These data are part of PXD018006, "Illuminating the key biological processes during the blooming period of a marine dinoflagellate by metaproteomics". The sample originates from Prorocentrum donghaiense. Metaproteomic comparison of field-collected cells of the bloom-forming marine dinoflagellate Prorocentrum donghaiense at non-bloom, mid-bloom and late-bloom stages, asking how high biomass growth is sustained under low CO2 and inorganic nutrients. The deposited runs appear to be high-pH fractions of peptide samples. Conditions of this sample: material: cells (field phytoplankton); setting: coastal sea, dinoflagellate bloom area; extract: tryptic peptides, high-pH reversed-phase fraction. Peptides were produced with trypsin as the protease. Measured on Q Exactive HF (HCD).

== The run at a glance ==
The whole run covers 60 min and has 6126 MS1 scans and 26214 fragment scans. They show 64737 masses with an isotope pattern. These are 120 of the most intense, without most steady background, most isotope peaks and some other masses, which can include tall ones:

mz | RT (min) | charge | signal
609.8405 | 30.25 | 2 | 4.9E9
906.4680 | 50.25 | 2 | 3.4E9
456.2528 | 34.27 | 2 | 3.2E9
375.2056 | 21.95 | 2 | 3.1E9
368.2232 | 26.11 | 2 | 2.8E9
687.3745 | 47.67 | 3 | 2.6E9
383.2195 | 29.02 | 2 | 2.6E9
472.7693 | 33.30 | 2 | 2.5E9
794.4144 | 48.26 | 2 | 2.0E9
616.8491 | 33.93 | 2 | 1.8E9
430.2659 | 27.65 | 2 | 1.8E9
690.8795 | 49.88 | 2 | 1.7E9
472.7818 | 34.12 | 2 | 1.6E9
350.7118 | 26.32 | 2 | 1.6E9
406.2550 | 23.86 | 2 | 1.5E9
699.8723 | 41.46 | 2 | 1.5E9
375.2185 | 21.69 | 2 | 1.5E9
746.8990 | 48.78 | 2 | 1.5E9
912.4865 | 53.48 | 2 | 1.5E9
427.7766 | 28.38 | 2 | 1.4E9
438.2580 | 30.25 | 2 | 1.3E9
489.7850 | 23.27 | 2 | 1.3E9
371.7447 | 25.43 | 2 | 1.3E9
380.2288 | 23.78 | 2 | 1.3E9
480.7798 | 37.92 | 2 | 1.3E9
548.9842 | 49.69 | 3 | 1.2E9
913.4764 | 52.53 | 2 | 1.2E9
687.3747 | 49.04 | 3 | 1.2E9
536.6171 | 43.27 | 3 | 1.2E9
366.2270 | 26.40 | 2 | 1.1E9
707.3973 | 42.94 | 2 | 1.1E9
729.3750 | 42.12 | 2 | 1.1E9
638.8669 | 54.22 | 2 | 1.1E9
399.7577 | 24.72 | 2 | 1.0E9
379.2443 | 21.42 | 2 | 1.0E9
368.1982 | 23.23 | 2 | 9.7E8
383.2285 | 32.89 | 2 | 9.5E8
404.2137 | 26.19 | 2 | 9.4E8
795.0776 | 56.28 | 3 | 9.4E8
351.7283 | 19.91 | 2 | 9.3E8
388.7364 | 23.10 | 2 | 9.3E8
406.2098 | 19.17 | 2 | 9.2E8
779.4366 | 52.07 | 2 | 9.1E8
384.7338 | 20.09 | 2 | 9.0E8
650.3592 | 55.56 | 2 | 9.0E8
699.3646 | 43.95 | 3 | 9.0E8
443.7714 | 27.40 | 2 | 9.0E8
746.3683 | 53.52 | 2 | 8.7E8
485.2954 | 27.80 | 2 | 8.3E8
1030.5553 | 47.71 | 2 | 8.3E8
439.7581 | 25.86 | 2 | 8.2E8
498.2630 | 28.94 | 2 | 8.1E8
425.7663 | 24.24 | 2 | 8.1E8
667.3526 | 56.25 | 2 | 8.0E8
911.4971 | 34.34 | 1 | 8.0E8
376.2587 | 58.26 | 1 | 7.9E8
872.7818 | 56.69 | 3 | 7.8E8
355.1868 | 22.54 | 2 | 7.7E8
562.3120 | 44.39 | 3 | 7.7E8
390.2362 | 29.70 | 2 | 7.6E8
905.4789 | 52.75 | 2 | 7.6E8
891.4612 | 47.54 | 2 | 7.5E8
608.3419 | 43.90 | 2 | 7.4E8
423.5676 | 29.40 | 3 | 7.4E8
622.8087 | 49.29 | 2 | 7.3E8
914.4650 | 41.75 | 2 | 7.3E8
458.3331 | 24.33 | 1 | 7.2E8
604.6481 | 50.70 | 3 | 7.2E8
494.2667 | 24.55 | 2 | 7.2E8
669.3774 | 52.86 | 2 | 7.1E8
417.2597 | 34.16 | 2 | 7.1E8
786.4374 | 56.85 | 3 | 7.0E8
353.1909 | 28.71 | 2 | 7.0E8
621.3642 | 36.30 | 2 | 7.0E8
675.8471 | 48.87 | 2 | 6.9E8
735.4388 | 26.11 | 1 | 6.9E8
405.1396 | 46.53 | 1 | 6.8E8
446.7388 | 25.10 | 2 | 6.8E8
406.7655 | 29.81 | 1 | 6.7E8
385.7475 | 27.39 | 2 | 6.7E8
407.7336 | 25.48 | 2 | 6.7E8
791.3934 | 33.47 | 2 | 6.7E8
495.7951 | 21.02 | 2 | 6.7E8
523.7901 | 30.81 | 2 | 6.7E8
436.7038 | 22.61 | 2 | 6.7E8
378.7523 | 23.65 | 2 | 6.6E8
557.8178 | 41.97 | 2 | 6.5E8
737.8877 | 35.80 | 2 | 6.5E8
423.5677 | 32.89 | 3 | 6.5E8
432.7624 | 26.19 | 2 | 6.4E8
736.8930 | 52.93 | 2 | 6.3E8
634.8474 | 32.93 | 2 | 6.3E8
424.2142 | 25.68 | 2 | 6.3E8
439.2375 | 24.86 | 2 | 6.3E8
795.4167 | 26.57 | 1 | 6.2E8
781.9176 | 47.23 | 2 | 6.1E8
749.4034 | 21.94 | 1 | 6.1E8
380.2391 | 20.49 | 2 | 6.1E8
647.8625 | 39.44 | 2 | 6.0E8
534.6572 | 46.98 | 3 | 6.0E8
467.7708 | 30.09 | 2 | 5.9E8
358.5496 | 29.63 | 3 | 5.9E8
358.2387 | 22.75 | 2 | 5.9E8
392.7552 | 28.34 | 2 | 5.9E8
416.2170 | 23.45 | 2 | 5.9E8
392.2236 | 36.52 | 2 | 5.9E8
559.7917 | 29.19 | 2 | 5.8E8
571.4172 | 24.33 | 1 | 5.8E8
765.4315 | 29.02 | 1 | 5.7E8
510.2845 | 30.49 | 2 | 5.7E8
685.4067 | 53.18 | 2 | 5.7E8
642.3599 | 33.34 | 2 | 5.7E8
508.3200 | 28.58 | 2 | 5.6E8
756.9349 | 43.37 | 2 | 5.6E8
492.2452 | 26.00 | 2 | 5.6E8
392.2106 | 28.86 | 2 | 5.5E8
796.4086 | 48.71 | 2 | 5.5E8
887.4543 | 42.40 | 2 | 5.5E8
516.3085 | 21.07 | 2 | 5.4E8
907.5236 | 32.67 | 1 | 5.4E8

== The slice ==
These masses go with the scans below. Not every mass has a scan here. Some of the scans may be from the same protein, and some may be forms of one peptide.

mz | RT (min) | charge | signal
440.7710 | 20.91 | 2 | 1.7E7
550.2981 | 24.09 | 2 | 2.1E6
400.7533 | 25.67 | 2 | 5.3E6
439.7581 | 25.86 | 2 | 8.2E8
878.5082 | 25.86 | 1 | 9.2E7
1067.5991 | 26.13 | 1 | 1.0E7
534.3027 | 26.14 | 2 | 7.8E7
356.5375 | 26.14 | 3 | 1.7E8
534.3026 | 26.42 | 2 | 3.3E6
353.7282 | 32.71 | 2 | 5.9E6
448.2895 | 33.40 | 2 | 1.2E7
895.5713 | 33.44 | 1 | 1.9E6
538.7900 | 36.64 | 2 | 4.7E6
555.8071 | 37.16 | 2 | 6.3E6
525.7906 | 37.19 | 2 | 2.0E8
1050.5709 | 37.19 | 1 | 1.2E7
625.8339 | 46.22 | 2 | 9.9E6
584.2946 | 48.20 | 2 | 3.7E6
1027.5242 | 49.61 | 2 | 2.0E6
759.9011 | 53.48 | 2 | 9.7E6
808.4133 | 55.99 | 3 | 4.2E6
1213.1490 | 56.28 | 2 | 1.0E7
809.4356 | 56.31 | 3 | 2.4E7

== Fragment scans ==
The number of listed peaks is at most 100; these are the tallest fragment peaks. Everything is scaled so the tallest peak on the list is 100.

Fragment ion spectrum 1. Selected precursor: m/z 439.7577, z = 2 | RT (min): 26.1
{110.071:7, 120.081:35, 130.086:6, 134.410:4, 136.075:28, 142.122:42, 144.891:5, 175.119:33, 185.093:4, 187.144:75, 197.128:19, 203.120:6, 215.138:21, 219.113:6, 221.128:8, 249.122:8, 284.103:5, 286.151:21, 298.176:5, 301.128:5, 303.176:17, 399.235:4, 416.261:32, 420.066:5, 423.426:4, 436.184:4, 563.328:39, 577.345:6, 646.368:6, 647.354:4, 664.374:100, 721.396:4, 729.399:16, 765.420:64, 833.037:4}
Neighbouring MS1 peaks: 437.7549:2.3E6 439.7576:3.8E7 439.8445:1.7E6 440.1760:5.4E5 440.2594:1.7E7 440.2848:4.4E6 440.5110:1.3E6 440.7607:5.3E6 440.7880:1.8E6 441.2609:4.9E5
Best candidate: ITTFIQR [98%]
Source protein: Cytochrome c oxidase polypeptide II (PCOR1329_LOCUS37630, A0ABN9TBX9, Prorocentrum cordatum)
Fragment annotation: 175.119 = y1 | 303.176 = y2 | 416.261 = y3 | 563.328 = y4 | 664.374 = y5 | 765.420 = y6 | 215.138 = b2 | 286.151 = y2-NH3 | 399.235 = y3-NH3 | 646.368 = y5-H2O | 647.354 = y5-NH3 | 197.128 = b2-H2O | 298.176 = b3-H2O | 187.144 = a2 | 221.128 = int TF-CO | 249.122 = int TF | 120.081 = imm F

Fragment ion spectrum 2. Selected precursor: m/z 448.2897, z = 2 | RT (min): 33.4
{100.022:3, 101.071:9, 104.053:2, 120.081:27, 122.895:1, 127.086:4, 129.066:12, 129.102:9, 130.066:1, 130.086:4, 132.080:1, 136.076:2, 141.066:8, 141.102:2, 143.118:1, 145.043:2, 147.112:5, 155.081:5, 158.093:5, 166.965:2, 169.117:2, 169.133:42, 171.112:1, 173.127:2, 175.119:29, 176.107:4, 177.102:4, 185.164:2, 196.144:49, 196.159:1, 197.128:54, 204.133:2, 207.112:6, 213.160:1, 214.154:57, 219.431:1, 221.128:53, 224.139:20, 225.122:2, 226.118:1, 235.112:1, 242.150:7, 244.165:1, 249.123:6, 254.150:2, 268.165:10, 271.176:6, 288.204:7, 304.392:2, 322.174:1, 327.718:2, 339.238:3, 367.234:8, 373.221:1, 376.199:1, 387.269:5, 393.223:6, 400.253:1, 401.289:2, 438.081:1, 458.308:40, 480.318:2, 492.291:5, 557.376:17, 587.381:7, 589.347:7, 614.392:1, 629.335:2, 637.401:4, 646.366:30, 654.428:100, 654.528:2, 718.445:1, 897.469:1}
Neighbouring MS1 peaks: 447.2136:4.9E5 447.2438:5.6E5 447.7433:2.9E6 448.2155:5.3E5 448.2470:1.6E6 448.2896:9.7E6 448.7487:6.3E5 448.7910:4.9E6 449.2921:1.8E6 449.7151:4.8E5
Best candidate: QLPVAVLR [95%]
Source protein: Uncharacterized protein (PCOR1329_LOCUS85618, A0ABN9YIS1, Prorocentrum cordatum)
Fragment annotation: 175.119 = y1 | 288.204 = y2 | 387.269 = y3 | 458.308 = y4 | 557.376 = y5 | 654.428 = y6 | 327.718 = y6++ | 242.150 = b2 | 158.093 = y1-NH3 | 271.176 = y2-NH3 | 637.401 = y6-NH3 | 224.139 = b2-H2O | 225.122 = b2-NH3 | 322.174 = b3-NH3 | 101.071 = a1 | 214.154 = a2 | 143.118 = int VA-CO | 169.133 = int PV-CO | 171.112 = int VA | 185.164 = int VL-CO | 197.128 = int PV | 213.160 = int VL | 268.165 = int PVA | 367.234 = int PVAV | 480.318 = int PVAVL

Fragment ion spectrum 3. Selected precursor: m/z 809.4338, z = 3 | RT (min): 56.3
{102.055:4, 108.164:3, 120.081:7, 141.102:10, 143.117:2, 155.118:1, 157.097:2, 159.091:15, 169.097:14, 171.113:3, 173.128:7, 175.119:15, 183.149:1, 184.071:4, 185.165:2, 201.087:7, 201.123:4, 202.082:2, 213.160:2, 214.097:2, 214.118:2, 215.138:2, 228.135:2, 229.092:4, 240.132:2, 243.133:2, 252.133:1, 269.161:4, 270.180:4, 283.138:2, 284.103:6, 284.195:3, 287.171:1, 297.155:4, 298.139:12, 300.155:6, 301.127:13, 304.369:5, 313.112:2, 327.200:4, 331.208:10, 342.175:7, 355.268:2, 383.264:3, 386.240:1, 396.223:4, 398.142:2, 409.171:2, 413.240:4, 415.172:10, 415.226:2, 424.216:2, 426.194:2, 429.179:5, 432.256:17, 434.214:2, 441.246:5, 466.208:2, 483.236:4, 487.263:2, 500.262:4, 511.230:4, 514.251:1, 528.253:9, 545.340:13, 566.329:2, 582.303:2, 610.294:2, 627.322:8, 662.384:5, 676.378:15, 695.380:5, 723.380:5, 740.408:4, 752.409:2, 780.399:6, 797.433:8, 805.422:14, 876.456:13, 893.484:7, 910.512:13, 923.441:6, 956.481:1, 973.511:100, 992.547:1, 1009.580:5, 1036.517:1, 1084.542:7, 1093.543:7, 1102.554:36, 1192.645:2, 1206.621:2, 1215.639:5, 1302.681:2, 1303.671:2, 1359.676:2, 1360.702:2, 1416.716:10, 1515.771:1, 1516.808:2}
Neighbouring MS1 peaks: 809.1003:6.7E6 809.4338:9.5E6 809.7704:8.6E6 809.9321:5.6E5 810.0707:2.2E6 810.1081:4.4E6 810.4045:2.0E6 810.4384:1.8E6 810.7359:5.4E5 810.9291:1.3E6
Best candidate: WNNIVLGLVGGSIEPAEMITGVR selected as M+1 [99%]
Source protein: Uncharacterized protein (PCOR1329_LOCUS83446, A0ABN9Y8D1, Prorocentrum cordatum)
Fragment annotation: 175.119 = y1 | 331.208 = y3 | 432.256 = y4 | 545.340 = y5 | 676.378 = y6 | 805.422 = y7 | 876.456 = y8 | 973.511 = y9 | 487.263 = y9++ | 1102.554 = y10 | 1215.639 = y11 | 1302.681 = y12 | 1416.716 = y14 | 1515.771 = y15 | 301.127 = b2 | 415.172 = b3 | 528.253 = b4 | 627.322 = b5 | 740.408 = b6 | 797.433 = b7 | 910.512 = b8 | 1009.580 = b9 | 415.226 = y4-NH3 | 956.481 = y9-NH3 | 1084.542 = y10-H2O | 284.103 = b2-NH3 | 398.142 = b3-NH3 | 511.230 = b4-NH3 | 610.294 = b5-NH3 | 723.380 = b6-NH3 | 780.399 = b7-NH3 | 893.484 = b8-NH3 | 992.547 = b9-NH3 | 1192.645 = b12-H2O | 500.262 = a4 | 141.102 = int PA-CO | 143.117 = int LG-CO | 157.097 = int VG | 169.097 = int PA | 171.113 = int LG | 173.128 = int SI-CO | 184.071 = int GGS-H2O | 185.165 = int IV-CO | 201.087 = int AE | 201.123 = int SI | 202.082 = int GGS | 213.160 = int IV | 214.118 = int VGG | 215.138 = int IT | 228.135 = int NI | 229.092 = int NN | 243.133 = int IE | 270.180 = int VLG | 284.195 = int LGL | 298.139 = int EPA | 327.200 = int NIV | 342.175 = int NNI | 383.264 = int IVLG | 429.179 = int PAEM | 441.246 = int NNIV | 102.055 = imm E | 159.091 = imm W

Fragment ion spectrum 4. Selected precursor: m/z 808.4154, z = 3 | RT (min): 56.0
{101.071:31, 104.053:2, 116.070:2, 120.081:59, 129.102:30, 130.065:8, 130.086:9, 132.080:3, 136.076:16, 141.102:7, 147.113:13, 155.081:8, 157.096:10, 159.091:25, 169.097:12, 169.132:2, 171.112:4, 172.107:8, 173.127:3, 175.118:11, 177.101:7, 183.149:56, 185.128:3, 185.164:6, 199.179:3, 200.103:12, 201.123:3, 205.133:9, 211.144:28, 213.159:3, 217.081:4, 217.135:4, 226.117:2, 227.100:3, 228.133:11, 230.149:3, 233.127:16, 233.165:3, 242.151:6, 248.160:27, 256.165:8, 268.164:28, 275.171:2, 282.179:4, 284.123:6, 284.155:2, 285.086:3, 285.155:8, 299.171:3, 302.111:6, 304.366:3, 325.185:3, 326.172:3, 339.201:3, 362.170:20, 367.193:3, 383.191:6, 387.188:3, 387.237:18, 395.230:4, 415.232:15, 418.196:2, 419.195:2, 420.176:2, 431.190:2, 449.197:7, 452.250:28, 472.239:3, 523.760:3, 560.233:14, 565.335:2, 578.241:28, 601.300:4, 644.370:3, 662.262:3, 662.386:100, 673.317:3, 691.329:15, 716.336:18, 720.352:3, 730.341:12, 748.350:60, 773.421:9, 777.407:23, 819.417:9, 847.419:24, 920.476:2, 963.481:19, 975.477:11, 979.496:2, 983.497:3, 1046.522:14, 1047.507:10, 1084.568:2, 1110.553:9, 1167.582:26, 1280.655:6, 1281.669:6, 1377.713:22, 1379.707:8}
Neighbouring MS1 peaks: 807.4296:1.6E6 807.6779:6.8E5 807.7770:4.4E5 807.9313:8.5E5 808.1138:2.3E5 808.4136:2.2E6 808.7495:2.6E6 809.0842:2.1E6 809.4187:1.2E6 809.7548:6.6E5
Best candidate: AFE(+14.02)SELGVQAPLGFWDPIGFTK [40%] / something unlisted [60%]
Source protein: Uncharacterized protein (PCOR1329_LOCUS79069, A0ABN9XVI2, Prorocentrum cordatum), if the peptide is right
Fragment annotation: 147.113 = y1 | 248.160 = y2 | 395.230 = y3 | 452.250 = y4 | 565.335 = y5 | 662.386 = y6 | 777.407 = y7 | 963.481 = y8 | 1110.553 = y9 | 1167.582 = y10 | 1280.655 = y11 | 1377.713 = y12 | 362.170 = b3 | 449.197 = b4 | 578.241 = b5 | 691.329 = b6 | 748.350 = b7 | 847.419 = b8 | 975.477 = b9 | 1046.522 = b10 | 129.102 = y1-H2O | 130.086 = y1-NH3 | 230.149 = y2-H2O | 116.070 = y2-NH3++ | 644.370 = y6-H2O | 979.496 = y18-NH3++ | 431.190 = b4-H2O | 560.233 = b5-H2O | 673.317 = b6-H2O | 730.341 = b7-H2O | 720.352 = a7 | 141.102 = int AP-CO | 157.096 = int GV | 169.097 = int AP | 171.112 = int LG | 172.107 = int QA-CO | 183.149 = int PL-CO | 200.103 = int QA | 211.144 = int PL | 217.081 = int SE | 228.133 = int VQ | 268.164 = int PLG | 282.179 = int APL | 285.155 = int GVQ | 299.171 = int VQA | 302.111 = int WD | 326.172 = int DPI | 339.201 = int APLG | 383.191 = int DPIG | 387.188 = int SELG | 415.232 = int PLGF | 716.336 = int PLGFWD | 101.071 = imm Q | 120.081 = imm F | 159.091 = imm W | 1281.669 = y11 isotope

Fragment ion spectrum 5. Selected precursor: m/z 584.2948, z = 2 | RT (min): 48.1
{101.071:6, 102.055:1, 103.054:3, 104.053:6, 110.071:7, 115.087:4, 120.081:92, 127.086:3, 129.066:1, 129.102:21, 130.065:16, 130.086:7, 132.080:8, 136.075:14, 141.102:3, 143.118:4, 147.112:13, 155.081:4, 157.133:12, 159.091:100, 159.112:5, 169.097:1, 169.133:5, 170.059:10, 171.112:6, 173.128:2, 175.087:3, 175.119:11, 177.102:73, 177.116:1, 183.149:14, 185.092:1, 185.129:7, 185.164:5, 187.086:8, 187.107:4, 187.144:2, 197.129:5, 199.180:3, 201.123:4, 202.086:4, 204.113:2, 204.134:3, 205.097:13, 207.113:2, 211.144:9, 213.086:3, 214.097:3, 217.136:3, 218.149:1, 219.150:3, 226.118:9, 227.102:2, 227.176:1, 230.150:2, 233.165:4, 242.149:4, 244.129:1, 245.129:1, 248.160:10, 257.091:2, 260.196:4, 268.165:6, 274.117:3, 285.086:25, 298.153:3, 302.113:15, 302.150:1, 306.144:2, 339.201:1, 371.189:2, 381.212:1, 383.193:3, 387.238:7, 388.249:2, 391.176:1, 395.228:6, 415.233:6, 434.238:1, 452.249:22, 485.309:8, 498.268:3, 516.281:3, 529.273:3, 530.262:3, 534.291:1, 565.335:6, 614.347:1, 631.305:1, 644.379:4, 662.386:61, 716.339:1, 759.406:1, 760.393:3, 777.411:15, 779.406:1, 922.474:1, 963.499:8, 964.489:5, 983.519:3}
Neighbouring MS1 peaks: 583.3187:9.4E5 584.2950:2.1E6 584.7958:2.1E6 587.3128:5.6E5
Best candidate: GFWDPIGFTK [99%]
Source protein: Uncharacterized protein (PCOR1329_LOCUS79069, A0ABN9XVI2, Prorocentrum cordatum)
Fragment annotation: 147.112 = y1 | 248.160 = y2 | 395.228 = y3 | 452.249 = y4 | 565.335 = y5 | 662.386 = y6 | 777.411 = y7 | 963.499 = y8 | 205.097 = b2 | 391.176 = b3 | 716.339 = b6 | 129.102 = y1-H2O | 130.086 = y1-NH3 | 230.150 = y2-H2O | 434.238 = y4-H2O | 644.379 = y6-H2O | 759.406 = y7-H2O | 760.393 = y7-NH3 | 187.086 = b2-H2O | 177.102 = a2 | 143.118 = int IG-CO | 171.112 = int IG | 183.149 = int PI-CO | 185.092 = int DP-CO | 211.144 = int PI | 213.086 = int DP | 268.165 = int PIG | 274.117 = int WD-CO | 302.113 = int WD | 306.144 = int GFT | 383.193 = int DPIG | 415.233 = int PIGF | 516.281 = int PIGFT | 120.081 = imm F | 159.091 = imm W

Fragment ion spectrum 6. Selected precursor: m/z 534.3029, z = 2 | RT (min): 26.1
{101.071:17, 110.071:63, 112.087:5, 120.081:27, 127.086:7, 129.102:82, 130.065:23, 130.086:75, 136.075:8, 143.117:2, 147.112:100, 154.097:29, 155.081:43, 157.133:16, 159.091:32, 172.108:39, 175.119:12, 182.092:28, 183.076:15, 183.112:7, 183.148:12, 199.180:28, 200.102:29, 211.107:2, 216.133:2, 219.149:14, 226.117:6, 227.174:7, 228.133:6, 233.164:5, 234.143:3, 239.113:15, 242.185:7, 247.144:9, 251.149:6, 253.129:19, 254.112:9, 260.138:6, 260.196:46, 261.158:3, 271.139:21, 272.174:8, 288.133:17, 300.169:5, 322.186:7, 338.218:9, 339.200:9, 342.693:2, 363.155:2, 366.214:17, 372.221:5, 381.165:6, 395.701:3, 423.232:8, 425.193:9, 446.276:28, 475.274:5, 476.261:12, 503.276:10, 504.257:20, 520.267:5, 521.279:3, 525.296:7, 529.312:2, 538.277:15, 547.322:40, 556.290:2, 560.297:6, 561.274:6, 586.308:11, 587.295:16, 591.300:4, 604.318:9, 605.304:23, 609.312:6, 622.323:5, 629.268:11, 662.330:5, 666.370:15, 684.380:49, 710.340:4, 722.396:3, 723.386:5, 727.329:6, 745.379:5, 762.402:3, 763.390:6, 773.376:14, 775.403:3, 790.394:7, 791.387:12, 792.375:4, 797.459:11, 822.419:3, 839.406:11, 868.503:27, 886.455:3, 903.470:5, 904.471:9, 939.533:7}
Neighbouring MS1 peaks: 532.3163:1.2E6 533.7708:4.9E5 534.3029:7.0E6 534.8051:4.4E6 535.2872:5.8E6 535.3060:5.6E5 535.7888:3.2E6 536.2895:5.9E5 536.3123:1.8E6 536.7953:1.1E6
Best candidate: QAAIHTWLK [99%]
Source protein: ATPTG10-like domain-containing protein (PCOR1329_LOCUS69107, A0ABN9WNQ5, Prorocentrum cordatum)
Fragment annotation: 147.112 = y1 | 260.196 = y2 | 446.276 = y3 | 547.322 = y4 | 684.380 = y5 | 342.693 = y5++ | 797.459 = y6 | 868.503 = y7 | 939.533 = y8 | 200.102 = b2 | 271.139 = b3 | 521.279 = b5 | 622.323 = b6 | 129.102 = y1-H2O | 130.086 = y1-NH3 | 242.185 = y2-H2O | 529.312 = y4-H2O | 666.370 = y5-H2O | 182.092 = b2-H2O | 183.076 = b2-NH3 | 253.129 = b3-H2O | 254.112 = b3-NH3 | 366.214 = b4-H2O | 503.276 = b5-H2O | 504.257 = b5-NH3 | 604.318 = b6-H2O | 605.304 = b6-NH3 | 790.394 = b7-H2O | 791.387 = b7-NH3 | 395.701 = b7-H2O++ | 904.471 = b8-NH3 | 101.071 = a1 | 172.108 = a2 | 525.296 = precursor-H2O++ | 239.113 = int HT | 251.149 = int IH | 260.138 = int TW-CO | 272.174 = int WL-CO | 288.133 = int TW | 300.169 = int WL | 322.186 = int AIH | 423.232 = int AIHT | 425.193 = int HTW | 538.277 = int IHTW | 110.071 = imm H | 159.091 = imm W

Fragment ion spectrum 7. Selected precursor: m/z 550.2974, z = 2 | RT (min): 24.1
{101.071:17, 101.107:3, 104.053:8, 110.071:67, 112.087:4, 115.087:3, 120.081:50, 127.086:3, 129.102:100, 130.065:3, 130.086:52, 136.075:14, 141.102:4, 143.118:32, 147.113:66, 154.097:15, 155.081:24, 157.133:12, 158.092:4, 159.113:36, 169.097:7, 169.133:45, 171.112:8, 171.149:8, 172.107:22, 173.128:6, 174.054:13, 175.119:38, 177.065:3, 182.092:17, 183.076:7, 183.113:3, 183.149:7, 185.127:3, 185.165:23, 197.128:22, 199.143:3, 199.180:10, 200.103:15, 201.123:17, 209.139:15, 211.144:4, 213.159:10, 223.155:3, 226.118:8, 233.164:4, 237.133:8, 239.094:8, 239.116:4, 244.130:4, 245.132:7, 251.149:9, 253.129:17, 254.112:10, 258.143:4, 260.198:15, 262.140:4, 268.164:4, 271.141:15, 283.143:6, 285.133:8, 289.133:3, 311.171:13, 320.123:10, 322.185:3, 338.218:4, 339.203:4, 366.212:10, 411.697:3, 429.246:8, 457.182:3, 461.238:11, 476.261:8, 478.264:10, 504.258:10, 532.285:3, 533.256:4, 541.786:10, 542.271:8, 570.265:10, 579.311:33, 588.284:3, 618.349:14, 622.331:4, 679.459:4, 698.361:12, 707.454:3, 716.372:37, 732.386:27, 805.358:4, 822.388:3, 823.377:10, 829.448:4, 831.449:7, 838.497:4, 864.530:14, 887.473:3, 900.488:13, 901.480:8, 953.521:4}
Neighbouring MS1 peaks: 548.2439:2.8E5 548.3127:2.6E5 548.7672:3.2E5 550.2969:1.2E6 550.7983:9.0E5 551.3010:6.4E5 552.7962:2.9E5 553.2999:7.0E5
Against scan 6, this peptide measures about 31.99 Da heavier. Shared peaks include scan 6's b2, b3, b6, y1 and y2. Moved by the same mass: that scan's y3 to 478.264, y4 to 579.311, y5 to 716.372, y6 to 829.448, y7 to 900.488.
Best candidate: QAAIHTW(+31.99)LK [90%]
Source protein: ATPTG10-like domain-containing protein (PCOR1329_LOCUS69107, A0ABN9WNQ5, Prorocentrum cordatum)
Fragment annotation: 147.113 = y1 | 260.198 = y2 | 478.264 = y3 | 579.311 = y4 | 716.372 = y5 | 829.448 = y6 | 900.488 = y7 | 200.103 = b2 | 271.141 = b3 | 622.331 = b6 | 129.102 = y1-H2O | 130.086 = y1-NH3 | 461.238 = y3-NH3 | 698.361 = y5-H2O | 953.521 = y8-H2O | 182.092 = b2-H2O | 183.076 = b2-NH3 | 253.129 = b3-H2O | 254.112 = b3-NH3 | 366.212 = b4-H2O | 504.258 = b5-NH3 | 822.388 = b7-H2O | 823.377 = b7-NH3 | 411.697 = b7-H2O++ | 101.071 = a1 | 172.107 = a2 | 541.786 = precursor-NH3++ | 322.185 = int AIH | 457.182 = int HTW(+31.99) | 570.265 = int IHTW(+31.99) | 101.107 = imm K | 110.071 = imm H

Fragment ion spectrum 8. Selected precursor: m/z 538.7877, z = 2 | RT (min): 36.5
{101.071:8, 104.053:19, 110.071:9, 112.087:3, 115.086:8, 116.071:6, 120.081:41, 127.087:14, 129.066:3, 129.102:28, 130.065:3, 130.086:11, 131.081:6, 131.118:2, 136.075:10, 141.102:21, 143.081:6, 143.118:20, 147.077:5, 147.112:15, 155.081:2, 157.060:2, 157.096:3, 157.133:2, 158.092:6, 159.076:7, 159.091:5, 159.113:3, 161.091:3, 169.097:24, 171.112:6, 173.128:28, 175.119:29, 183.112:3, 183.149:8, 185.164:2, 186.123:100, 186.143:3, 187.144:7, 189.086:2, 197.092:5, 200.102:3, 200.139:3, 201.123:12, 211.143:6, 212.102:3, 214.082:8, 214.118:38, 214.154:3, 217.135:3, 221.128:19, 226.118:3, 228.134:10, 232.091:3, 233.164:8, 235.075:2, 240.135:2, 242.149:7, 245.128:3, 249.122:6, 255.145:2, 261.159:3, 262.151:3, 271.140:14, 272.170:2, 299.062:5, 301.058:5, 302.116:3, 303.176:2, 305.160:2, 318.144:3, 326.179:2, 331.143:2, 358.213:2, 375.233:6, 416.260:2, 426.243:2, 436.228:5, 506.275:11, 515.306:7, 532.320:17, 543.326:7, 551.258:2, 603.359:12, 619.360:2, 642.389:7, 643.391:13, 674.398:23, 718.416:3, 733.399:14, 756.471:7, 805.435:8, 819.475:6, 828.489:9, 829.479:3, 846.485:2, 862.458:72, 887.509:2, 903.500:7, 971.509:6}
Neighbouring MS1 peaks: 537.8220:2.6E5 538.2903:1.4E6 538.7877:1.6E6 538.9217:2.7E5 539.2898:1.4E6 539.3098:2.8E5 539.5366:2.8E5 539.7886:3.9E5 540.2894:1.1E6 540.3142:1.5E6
Best candidate: NVGMAAPIFR selected as M+1 [99%]
Source protein: Uncharacterized protein (PCOR1329_LOCUS85618, A0ABN9YIS1, Prorocentrum cordatum)
Fragment annotation: 175.119 = y1 | 532.320 = y4 | 603.359 = y5 | 674.398 = y6 | 805.435 = y7 | 862.458 = y8 | 214.118 = b2 | 271.140 = b3 | 158.092 = y1-NH3 | 305.160 = y2-NH3 | 197.092 = b2-NH3 | 186.123 = a2 | 115.086 = int AA-CO | 129.102 = int VG-CO | 141.102 = int AP-CO | 143.081 = int AA | 157.096 = int VG | 169.097 = int AP | 183.149 = int PI-CO | 211.143 = int PI | 233.164 = int IF-CO | 240.135 = int AAP | 261.159 = int IF | 331.143 = int GMAA | 358.213 = int PIF | 104.053 = imm M | 112.087 = imm R-NH3 | 120.081 = imm F

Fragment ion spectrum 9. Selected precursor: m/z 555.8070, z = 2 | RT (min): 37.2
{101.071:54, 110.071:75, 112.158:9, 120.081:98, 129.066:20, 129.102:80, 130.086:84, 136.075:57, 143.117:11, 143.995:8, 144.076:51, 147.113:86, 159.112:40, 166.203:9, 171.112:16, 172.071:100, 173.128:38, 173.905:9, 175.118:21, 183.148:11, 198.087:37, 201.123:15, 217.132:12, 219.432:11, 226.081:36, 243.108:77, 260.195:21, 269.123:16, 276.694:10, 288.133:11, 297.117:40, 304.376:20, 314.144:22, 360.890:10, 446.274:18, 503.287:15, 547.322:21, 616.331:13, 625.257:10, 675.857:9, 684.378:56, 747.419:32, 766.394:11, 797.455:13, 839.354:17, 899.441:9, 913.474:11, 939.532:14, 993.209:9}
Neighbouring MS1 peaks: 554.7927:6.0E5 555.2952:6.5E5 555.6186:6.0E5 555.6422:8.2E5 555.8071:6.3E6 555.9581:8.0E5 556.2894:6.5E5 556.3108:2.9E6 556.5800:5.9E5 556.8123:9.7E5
Against scan 6, the neutral mass is about 43.01 Da heavier. The peaks in common include that scan's y1, y2, y3, y4, y5, y6 and y8. Shifted by that mass: scan 6's b2 to 243.108, b3 to 314.144.
Best candidate: (+43.01)-QAAIHTWLK [85%] / something unlisted [15%]
Source protein: ATPTG10-like domain-containing protein (PCOR1329_LOCUS69107, A0ABN9WNQ5, Prorocentrum cordatum)
Fragment annotation: 147.113 = y1 | 260.195 = y2 | 446.274 = y3 | 547.322 = y4 | 684.378 = y5 | 797.455 = y6 | 939.532 = y8 | 172.071 = b1 | 243.108 = b2 | 314.144 = b3 | 129.102 = y1-H2O | 130.086 = y1-NH3 | 226.081 = b2-NH3 | 297.117 = b3-NH3 | 144.076 = a1 | 288.133 = int TW | 101.071 = imm Q | 110.071 = imm H

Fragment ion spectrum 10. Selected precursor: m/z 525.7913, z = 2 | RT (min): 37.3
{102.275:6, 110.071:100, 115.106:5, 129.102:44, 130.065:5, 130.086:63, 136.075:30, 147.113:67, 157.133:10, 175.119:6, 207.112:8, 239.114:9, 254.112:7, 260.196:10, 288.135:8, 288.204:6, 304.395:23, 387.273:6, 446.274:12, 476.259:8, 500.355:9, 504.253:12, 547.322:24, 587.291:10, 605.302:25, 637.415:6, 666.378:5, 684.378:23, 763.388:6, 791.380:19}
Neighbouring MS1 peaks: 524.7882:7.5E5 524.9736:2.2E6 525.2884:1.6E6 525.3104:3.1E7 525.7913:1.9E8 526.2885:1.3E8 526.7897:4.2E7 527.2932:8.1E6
Against scan 6, the neutral mass is about 17.02 Da lighter. Recurring here: that scan's y1, y2, y3, y4 and y5. Shifted by that mass: scan 6's b3 to 254.112, b5 to 504.253, b6 to 605.302.
Best candidate: (-17.03)-QAAIHTWLK [99%]
Source protein: ATPTG10-like domain-containing protein (PCOR1329_LOCUS69107, A0ABN9WNQ5, Prorocentrum cordatum)
Fragment annotation: 147.113 = y1 | 260.196 = y2 | 446.274 = y3 | 547.322 = y4 | 684.378 = y5 | 254.112 = b3 | 504.253 = b5 | 605.302 = b6 | 791.380 = b7 | 129.102 = y1-H2O | 130.086 = y1-NH3 | 587.291 = b6-H2O | 476.259 = a5 | 763.388 = a7 | 239.114 = int HT | 288.135 = int TW | 110.071 = imm H

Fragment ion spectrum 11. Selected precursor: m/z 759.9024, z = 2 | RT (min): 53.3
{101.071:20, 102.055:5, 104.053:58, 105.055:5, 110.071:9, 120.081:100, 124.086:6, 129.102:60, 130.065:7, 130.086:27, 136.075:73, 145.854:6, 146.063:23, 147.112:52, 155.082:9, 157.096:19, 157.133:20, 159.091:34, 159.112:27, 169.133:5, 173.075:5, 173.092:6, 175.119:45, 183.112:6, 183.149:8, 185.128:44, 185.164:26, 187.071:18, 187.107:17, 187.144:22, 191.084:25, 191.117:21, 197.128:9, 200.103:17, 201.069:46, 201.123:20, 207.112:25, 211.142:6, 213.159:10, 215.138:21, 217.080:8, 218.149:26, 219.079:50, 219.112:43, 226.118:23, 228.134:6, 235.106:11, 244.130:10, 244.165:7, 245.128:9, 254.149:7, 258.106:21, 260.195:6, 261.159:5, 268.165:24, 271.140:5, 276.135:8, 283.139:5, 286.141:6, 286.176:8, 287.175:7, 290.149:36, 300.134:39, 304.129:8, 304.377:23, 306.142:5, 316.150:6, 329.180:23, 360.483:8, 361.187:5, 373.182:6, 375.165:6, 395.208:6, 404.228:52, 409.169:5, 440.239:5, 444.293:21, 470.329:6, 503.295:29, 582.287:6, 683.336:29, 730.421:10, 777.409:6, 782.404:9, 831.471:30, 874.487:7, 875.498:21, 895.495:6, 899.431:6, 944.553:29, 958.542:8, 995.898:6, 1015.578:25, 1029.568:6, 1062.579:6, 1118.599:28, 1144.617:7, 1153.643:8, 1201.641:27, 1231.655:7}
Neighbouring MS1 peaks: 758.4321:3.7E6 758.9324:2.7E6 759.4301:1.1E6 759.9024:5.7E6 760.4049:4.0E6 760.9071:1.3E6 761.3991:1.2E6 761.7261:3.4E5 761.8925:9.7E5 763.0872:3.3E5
Best candidate: MSVGEALTNIVWAK [99%]
Source protein: phosphoribosylformylglycinamidine synthase (PCOR1329_LOCUS81855, A0ABN9Y5B3, Prorocentrum cordatum)
Fragment annotation: 147.112 = y1 | 218.149 = y2 | 404.228 = y3 | 503.295 = y4 | 730.421 = y6 | 831.471 = y7 | 944.553 = y8 | 1015.578 = y9 | 1144.617 = y10 | 1201.641 = y11 | 219.079 = b2 | 375.165 = b4 | 129.102 = y1-H2O | 130.086 = y1-NH3 | 201.123 = y2-NH3 | 201.069 = b2-H2O | 300.134 = b3-H2O | 191.084 = a2 | 290.149 = a3 | 226.118 = int SVG-H2O | 244.130 = int SVG | 258.106 = int GEA | 268.165 = int ALT-H2O | 286.176 = int ALT | 329.180 = int LTN | 102.055 = imm E | 104.053 = imm M | 159.091 = imm W | 105.055 = imm M isotope

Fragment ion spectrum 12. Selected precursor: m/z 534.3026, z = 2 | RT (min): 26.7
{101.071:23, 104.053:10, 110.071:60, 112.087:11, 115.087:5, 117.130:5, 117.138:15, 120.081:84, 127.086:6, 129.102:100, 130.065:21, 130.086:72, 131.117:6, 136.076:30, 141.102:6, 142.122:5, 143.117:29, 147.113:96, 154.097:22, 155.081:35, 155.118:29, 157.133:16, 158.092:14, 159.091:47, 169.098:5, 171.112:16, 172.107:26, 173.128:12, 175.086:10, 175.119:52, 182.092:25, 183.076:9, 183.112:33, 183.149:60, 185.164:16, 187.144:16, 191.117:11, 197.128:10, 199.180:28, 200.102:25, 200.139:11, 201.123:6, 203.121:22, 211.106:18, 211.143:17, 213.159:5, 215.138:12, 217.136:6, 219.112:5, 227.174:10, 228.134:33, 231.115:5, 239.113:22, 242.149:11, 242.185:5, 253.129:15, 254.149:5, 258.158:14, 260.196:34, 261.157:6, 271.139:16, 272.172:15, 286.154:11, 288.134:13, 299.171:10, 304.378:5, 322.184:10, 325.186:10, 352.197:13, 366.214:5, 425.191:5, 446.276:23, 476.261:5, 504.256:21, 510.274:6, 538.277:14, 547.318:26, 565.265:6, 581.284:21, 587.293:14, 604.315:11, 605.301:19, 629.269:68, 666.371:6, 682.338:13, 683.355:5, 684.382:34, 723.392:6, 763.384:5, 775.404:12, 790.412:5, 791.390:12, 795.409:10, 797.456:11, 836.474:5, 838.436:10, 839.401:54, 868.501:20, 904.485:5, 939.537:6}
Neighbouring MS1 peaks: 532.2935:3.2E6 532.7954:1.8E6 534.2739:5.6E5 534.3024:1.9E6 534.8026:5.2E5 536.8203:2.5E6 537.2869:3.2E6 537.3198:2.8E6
Same precursor as scan 6. Recurring here: that scan's b3, y1, y2, y3, y4, y5, y7 and y8.
Best candidate: QAAIHTWLK [99%]
Source protein: ATPTG10-like domain-containing protein (PCOR1329_LOCUS69107, A0ABN9WNQ5, Prorocentrum cordatum)
Fragment annotation: 147.113 = y1 | 260.196 = y2 | 446.276 = y3 | 547.318 = y4 | 684.382 = y5 | 868.501 = y7 | 939.537 = y8 | 200.102 = b2 | 271.139 = b3 | 129.102 = y1-H2O | 130.086 = y1-NH3 | 242.185 = y2-H2O | 666.371 = y5-H2O | 182.092 = b2-H2O | 183.076 = b2-NH3 | 253.129 = b3-H2O | 366.214 = b4-H2O | 504.256 = b5-NH3 | 604.315 = b6-H2O | 605.301 = b6-NH3 | 101.071 = a1 | 172.107 = a2 | 322.184 = int AIH | 352.197 = int IHT | 425.191 = int HTW | 538.277 = int IHTW | 110.071 = imm H | 159.091 = imm W

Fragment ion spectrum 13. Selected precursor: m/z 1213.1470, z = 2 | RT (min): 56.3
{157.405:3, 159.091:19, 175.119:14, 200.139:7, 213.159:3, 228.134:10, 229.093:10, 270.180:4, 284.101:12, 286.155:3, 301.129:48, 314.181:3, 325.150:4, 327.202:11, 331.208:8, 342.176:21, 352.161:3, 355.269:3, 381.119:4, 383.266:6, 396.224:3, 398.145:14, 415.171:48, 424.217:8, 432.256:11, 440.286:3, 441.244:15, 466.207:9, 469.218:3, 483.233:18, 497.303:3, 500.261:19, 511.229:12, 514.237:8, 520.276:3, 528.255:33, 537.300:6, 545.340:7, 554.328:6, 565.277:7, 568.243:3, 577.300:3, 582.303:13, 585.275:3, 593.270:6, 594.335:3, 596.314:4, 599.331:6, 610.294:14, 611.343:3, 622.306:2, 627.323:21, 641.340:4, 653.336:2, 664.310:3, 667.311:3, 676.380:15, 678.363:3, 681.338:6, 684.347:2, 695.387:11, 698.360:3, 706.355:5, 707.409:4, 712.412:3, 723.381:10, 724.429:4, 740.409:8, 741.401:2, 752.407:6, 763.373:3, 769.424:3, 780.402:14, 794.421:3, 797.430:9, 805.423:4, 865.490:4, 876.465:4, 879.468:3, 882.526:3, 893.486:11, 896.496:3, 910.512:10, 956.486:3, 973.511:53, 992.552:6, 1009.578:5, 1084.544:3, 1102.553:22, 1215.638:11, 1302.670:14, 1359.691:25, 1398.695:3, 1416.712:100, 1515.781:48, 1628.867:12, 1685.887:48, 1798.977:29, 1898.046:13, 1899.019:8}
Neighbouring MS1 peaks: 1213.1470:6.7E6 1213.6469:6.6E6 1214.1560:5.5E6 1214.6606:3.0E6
Best candidate: WNNIVLGLVGGSIEPAEMITGVR [99%]
Source protein: Uncharacterized protein (PCOR1329_LOCUS83446, A0ABN9Y8D1, Prorocentrum cordatum)
Fragment annotation: 175.119 = y1 | 331.208 = y3 | 432.256 = y4 | 545.340 = y5 | 676.380 = y6 | 805.423 = y7 | 876.465 = y8 | 973.511 = y9 | 1102.553 = y10 | 1215.638 = y11 | 1302.670 = y12 | 1359.691 = y13 | 1416.712 = y14 | 1515.781 = y15 | 1628.867 = y16 | 1685.887 = y17 | 1798.977 = y18 | 1898.046 = y19 | 301.129 = b2 | 415.171 = b3 | 528.255 = b4 | 627.323 = b5 | 740.409 = b6 | 797.430 = b7 | 910.512 = b8 | 1009.578 = b9 | 314.181 = y3-NH3 | 956.486 = y9-NH3 | 1084.544 = y10-H2O | 1398.695 = y14-H2O | 284.101 = b2-NH3 | 398.145 = b3-NH3 | 511.229 = b4-NH3 | 610.294 = b5-NH3 | 723.381 = b6-NH3 | 780.402 = b7-NH3 | 893.486 = b8-NH3 | 992.552 = b9-NH3 | 500.261 = a4 | 599.331 = a5 | 712.412 = a6 | 200.139 = int NI-CO | 213.159 = int IV | 228.134 = int NI | 229.093 = int NN | 270.180 = int VLG | 327.202 = int NIV | 342.176 = int NNI | 383.266 = int IVLG | 440.286 = int NIVL | 441.244 = int NNIV | 159.091 = imm W

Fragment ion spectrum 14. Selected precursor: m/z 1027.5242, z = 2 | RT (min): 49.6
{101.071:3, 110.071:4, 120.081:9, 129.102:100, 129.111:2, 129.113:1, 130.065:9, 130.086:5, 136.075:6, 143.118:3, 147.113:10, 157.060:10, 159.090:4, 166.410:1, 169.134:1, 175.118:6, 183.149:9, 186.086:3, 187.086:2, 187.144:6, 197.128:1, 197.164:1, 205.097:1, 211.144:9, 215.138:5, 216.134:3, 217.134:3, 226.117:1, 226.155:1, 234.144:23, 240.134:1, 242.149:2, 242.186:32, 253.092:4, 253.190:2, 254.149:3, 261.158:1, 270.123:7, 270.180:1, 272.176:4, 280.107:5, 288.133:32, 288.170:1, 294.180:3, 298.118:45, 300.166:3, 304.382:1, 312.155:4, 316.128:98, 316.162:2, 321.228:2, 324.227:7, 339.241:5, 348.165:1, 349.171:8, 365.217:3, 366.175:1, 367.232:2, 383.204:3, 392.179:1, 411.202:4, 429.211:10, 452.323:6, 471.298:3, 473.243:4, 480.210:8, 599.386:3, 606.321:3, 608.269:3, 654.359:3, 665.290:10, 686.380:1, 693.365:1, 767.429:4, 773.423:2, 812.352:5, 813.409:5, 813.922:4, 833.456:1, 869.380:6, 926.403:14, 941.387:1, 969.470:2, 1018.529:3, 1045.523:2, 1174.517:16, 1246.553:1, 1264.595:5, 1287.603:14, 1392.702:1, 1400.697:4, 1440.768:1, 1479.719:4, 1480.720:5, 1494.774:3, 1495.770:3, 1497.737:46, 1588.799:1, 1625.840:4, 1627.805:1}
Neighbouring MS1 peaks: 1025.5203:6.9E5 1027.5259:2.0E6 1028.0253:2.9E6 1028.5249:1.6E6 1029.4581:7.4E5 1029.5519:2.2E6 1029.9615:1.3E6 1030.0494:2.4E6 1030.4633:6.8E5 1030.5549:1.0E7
Best candidate: EWIKPILFTGGFGQMDSK [99%]
Source protein: phosphoribosylformylglycinamidine synthase (PCOR1329_LOCUS81855, A0ABN9Y5B3, Prorocentrum cordatum)
Fragment annotation: 147.113 = y1 | 234.144 = y2 | 349.171 = y3 | 480.210 = y4 | 608.269 = y5 | 665.290 = y6 | 812.352 = y7 | 869.380 = y8 | 926.403 = y9 | 1174.517 = y11 | 1287.603 = y12 | 1400.697 = y13 | 1497.737 = y14 | 1625.840 = y15 | 316.128 = b2 | 429.211 = b3 | 654.359 = b5 | 129.102 = y1-H2O | 130.086 = y1-NH3 | 216.134 = y2-H2O | 1479.719 = y14-H2O | 1480.720 = y14-NH3 | 298.118 = b2-H2O | 411.202 = b3-H2O | 686.380 = b12-H2O++ | 288.133 = a2 | 183.149 = int PI-CO | 186.086 = int GQ | 205.097 = int GF | 211.144 = int PI | 226.155 = int KP | 242.186 = int IK | 261.158 = int LF | 324.227 = int PIL | 339.241 = int IKP | 452.323 = int IKPI | 471.298 = int PILF | 101.071 = imm Q | 120.081 = imm F | 159.090 = imm W

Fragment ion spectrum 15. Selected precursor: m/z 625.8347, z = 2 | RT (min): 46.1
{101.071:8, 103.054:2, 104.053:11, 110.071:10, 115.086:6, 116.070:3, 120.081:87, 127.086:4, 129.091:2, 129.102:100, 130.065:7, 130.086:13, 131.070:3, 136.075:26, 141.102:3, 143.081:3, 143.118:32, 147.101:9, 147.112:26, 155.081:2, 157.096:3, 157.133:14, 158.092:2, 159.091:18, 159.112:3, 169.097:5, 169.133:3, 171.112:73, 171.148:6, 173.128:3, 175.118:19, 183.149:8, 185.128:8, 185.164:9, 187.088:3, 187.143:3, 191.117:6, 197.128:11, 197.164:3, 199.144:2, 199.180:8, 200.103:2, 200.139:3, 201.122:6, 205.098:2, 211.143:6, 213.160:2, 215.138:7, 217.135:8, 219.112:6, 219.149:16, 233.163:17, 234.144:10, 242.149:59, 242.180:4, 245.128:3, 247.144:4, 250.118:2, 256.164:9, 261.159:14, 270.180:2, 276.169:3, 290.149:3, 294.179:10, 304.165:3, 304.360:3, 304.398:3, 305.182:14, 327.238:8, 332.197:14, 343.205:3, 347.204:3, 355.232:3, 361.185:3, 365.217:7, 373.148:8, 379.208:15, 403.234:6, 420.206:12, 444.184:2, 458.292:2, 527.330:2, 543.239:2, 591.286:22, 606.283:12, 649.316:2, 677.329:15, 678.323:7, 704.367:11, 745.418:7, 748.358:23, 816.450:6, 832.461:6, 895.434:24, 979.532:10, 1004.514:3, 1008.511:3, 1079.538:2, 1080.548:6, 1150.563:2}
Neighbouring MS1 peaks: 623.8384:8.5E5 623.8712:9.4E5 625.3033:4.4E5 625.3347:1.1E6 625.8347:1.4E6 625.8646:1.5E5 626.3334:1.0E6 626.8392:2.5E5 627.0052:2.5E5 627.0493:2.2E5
Best candidate: VAALFAAWDASK selected as M+1 [99%]
Source protein: Uncharacterized protein (PCOR1329_LOCUS85618, A0ABN9YIS1, Prorocentrum cordatum)
Fragment annotation: 147.112 = y1 | 234.144 = y2 | 305.182 = y3 | 420.206 = y4 | 606.283 = y5 | 677.329 = y6 | 748.358 = y7 | 895.434 = y8 | 1008.511 = y9 | 1079.538 = y10 | 171.112 = b2 | 242.149 = b3 | 355.232 = b4 | 129.102 = y1-H2O | 130.086 = y1-NH3 | 143.118 = a2 | 327.238 = a4 | 115.086 = int AA-CO | 143.081 = int AA | 157.133 = int AL-CO | 185.128 = int AL | 191.117 = int FA-CO | 219.112 = int FA | 233.163 = int LF-CO | 256.164 = int AAL | 261.159 = int LF | 290.149 = int FAA | 332.197 = int ALF | 373.148 = int AWD | 403.234 = int AALF | 444.184 = int AAWD | 120.081 = imm F | 159.091 = imm W | 1080.548 = y10 isotope

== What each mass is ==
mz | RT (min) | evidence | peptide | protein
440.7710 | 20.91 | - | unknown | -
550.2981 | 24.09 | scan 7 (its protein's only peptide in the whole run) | QAAIHTW(+31.99)LK | ATPTG10-like domain-containing protein (A0ABN9WNQ5) (rests on one peptide)
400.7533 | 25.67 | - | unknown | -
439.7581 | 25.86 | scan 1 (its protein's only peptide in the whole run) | ITTFIQR | Cytochrome c oxidase polypeptide II (A0ABN9TBX9) (rests on one peptide)
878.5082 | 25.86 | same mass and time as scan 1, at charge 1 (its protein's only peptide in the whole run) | ITTFIQR | Cytochrome c oxidase polypeptide II (A0ABN9TBX9) (rests on one peptide)
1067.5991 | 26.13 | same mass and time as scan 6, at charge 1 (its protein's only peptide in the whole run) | QAAIHTWLK | ATPTG10-like domain-containing protein (A0ABN9WNQ5) (rests on one peptide)
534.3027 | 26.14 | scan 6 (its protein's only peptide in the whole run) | QAAIHTWLK | ATPTG10-like domain-containing protein (A0ABN9WNQ5) (rests on one peptide)
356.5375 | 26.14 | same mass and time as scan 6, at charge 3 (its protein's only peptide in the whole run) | QAAIHTWLK | ATPTG10-like domain-containing protein (A0ABN9WNQ5) (rests on one peptide)
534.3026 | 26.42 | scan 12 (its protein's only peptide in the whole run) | QAAIHTWLK | ATPTG10-like domain-containing protein (A0ABN9WNQ5) (rests on one peptide)
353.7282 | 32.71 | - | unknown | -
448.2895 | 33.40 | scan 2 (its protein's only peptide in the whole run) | QLPVAVLR | Uncharacterized protein (A0ABN9YIS1) (rests on one peptide)
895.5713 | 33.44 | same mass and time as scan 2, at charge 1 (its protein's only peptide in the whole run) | QLPVAVLR | Uncharacterized protein (A0ABN9YIS1) (rests on one peptide)
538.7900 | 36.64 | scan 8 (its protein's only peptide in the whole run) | NVGMAAPIFR selected as M+1 | Uncharacterized protein (A0ABN9YIS1) (rests on one peptide)
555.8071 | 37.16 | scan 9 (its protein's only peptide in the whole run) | (+43.01)-QAAIHTWLK | ATPTG10-like domain-containing protein (A0ABN9WNQ5) (rests on one peptide)
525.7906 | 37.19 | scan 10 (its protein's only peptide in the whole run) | (-17.03)-QAAIHTWLK | ATPTG10-like domain-containing protein (A0ABN9WNQ5) (rests on one peptide)
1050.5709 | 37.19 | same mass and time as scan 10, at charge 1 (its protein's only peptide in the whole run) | (-17.03)-QAAIHTWLK | ATPTG10-like domain-containing protein (A0ABN9WNQ5) (rests on one peptide)
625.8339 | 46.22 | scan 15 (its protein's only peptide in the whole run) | VAALFAAWDASK selected as M+1 | Uncharacterized protein (A0ABN9YIS1) (rests on one peptide)
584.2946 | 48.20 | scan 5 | GFWDPIGFTK | Uncharacterized protein (A0ABN9XVI2)
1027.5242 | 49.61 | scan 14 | EWIKPILFTGGFGQMDSK | phosphoribosylformylglycinamidine synthase (A0ABN9Y5B3)
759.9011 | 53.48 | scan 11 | MSVGEALTNIVWAK | phosphoribosylformylglycinamidine synthase (A0ABN9Y5B3)
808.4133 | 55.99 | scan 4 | AFE(+14.02)SELGVQAPLGFWDPIGFTK (only a guess) | Uncharacterized protein (A0ABN9XVI2), if the peptide is right
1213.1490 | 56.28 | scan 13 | WNNIVLGLVGGSIEPAEMITGVR | Uncharacterized protein (A0ABN9Y8D1)
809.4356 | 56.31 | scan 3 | WNNIVLGLVGGSIEPAEMITGVR selected as M+1 | Uncharacterized protein (A0ABN9Y8D1)

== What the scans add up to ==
- Scans 2, 8 and 15: 3 peptides of Uncharacterized protein (PCOR1329_LOCUS85618, A0ABN9YIS1, Prorocentrum cordatum). These scans cover residues 250-259, 286-297 and 472-479 of its 1075 residues.
- Scans 11 and 14: 2 peptides of phosphoribosylformylglycinamidine synthase (PCOR1329_LOCUS81855, A0ABN9Y5B3, Prorocentrum cordatum). These scans cover residues 427-444 and 748-761 of its 1532 residues.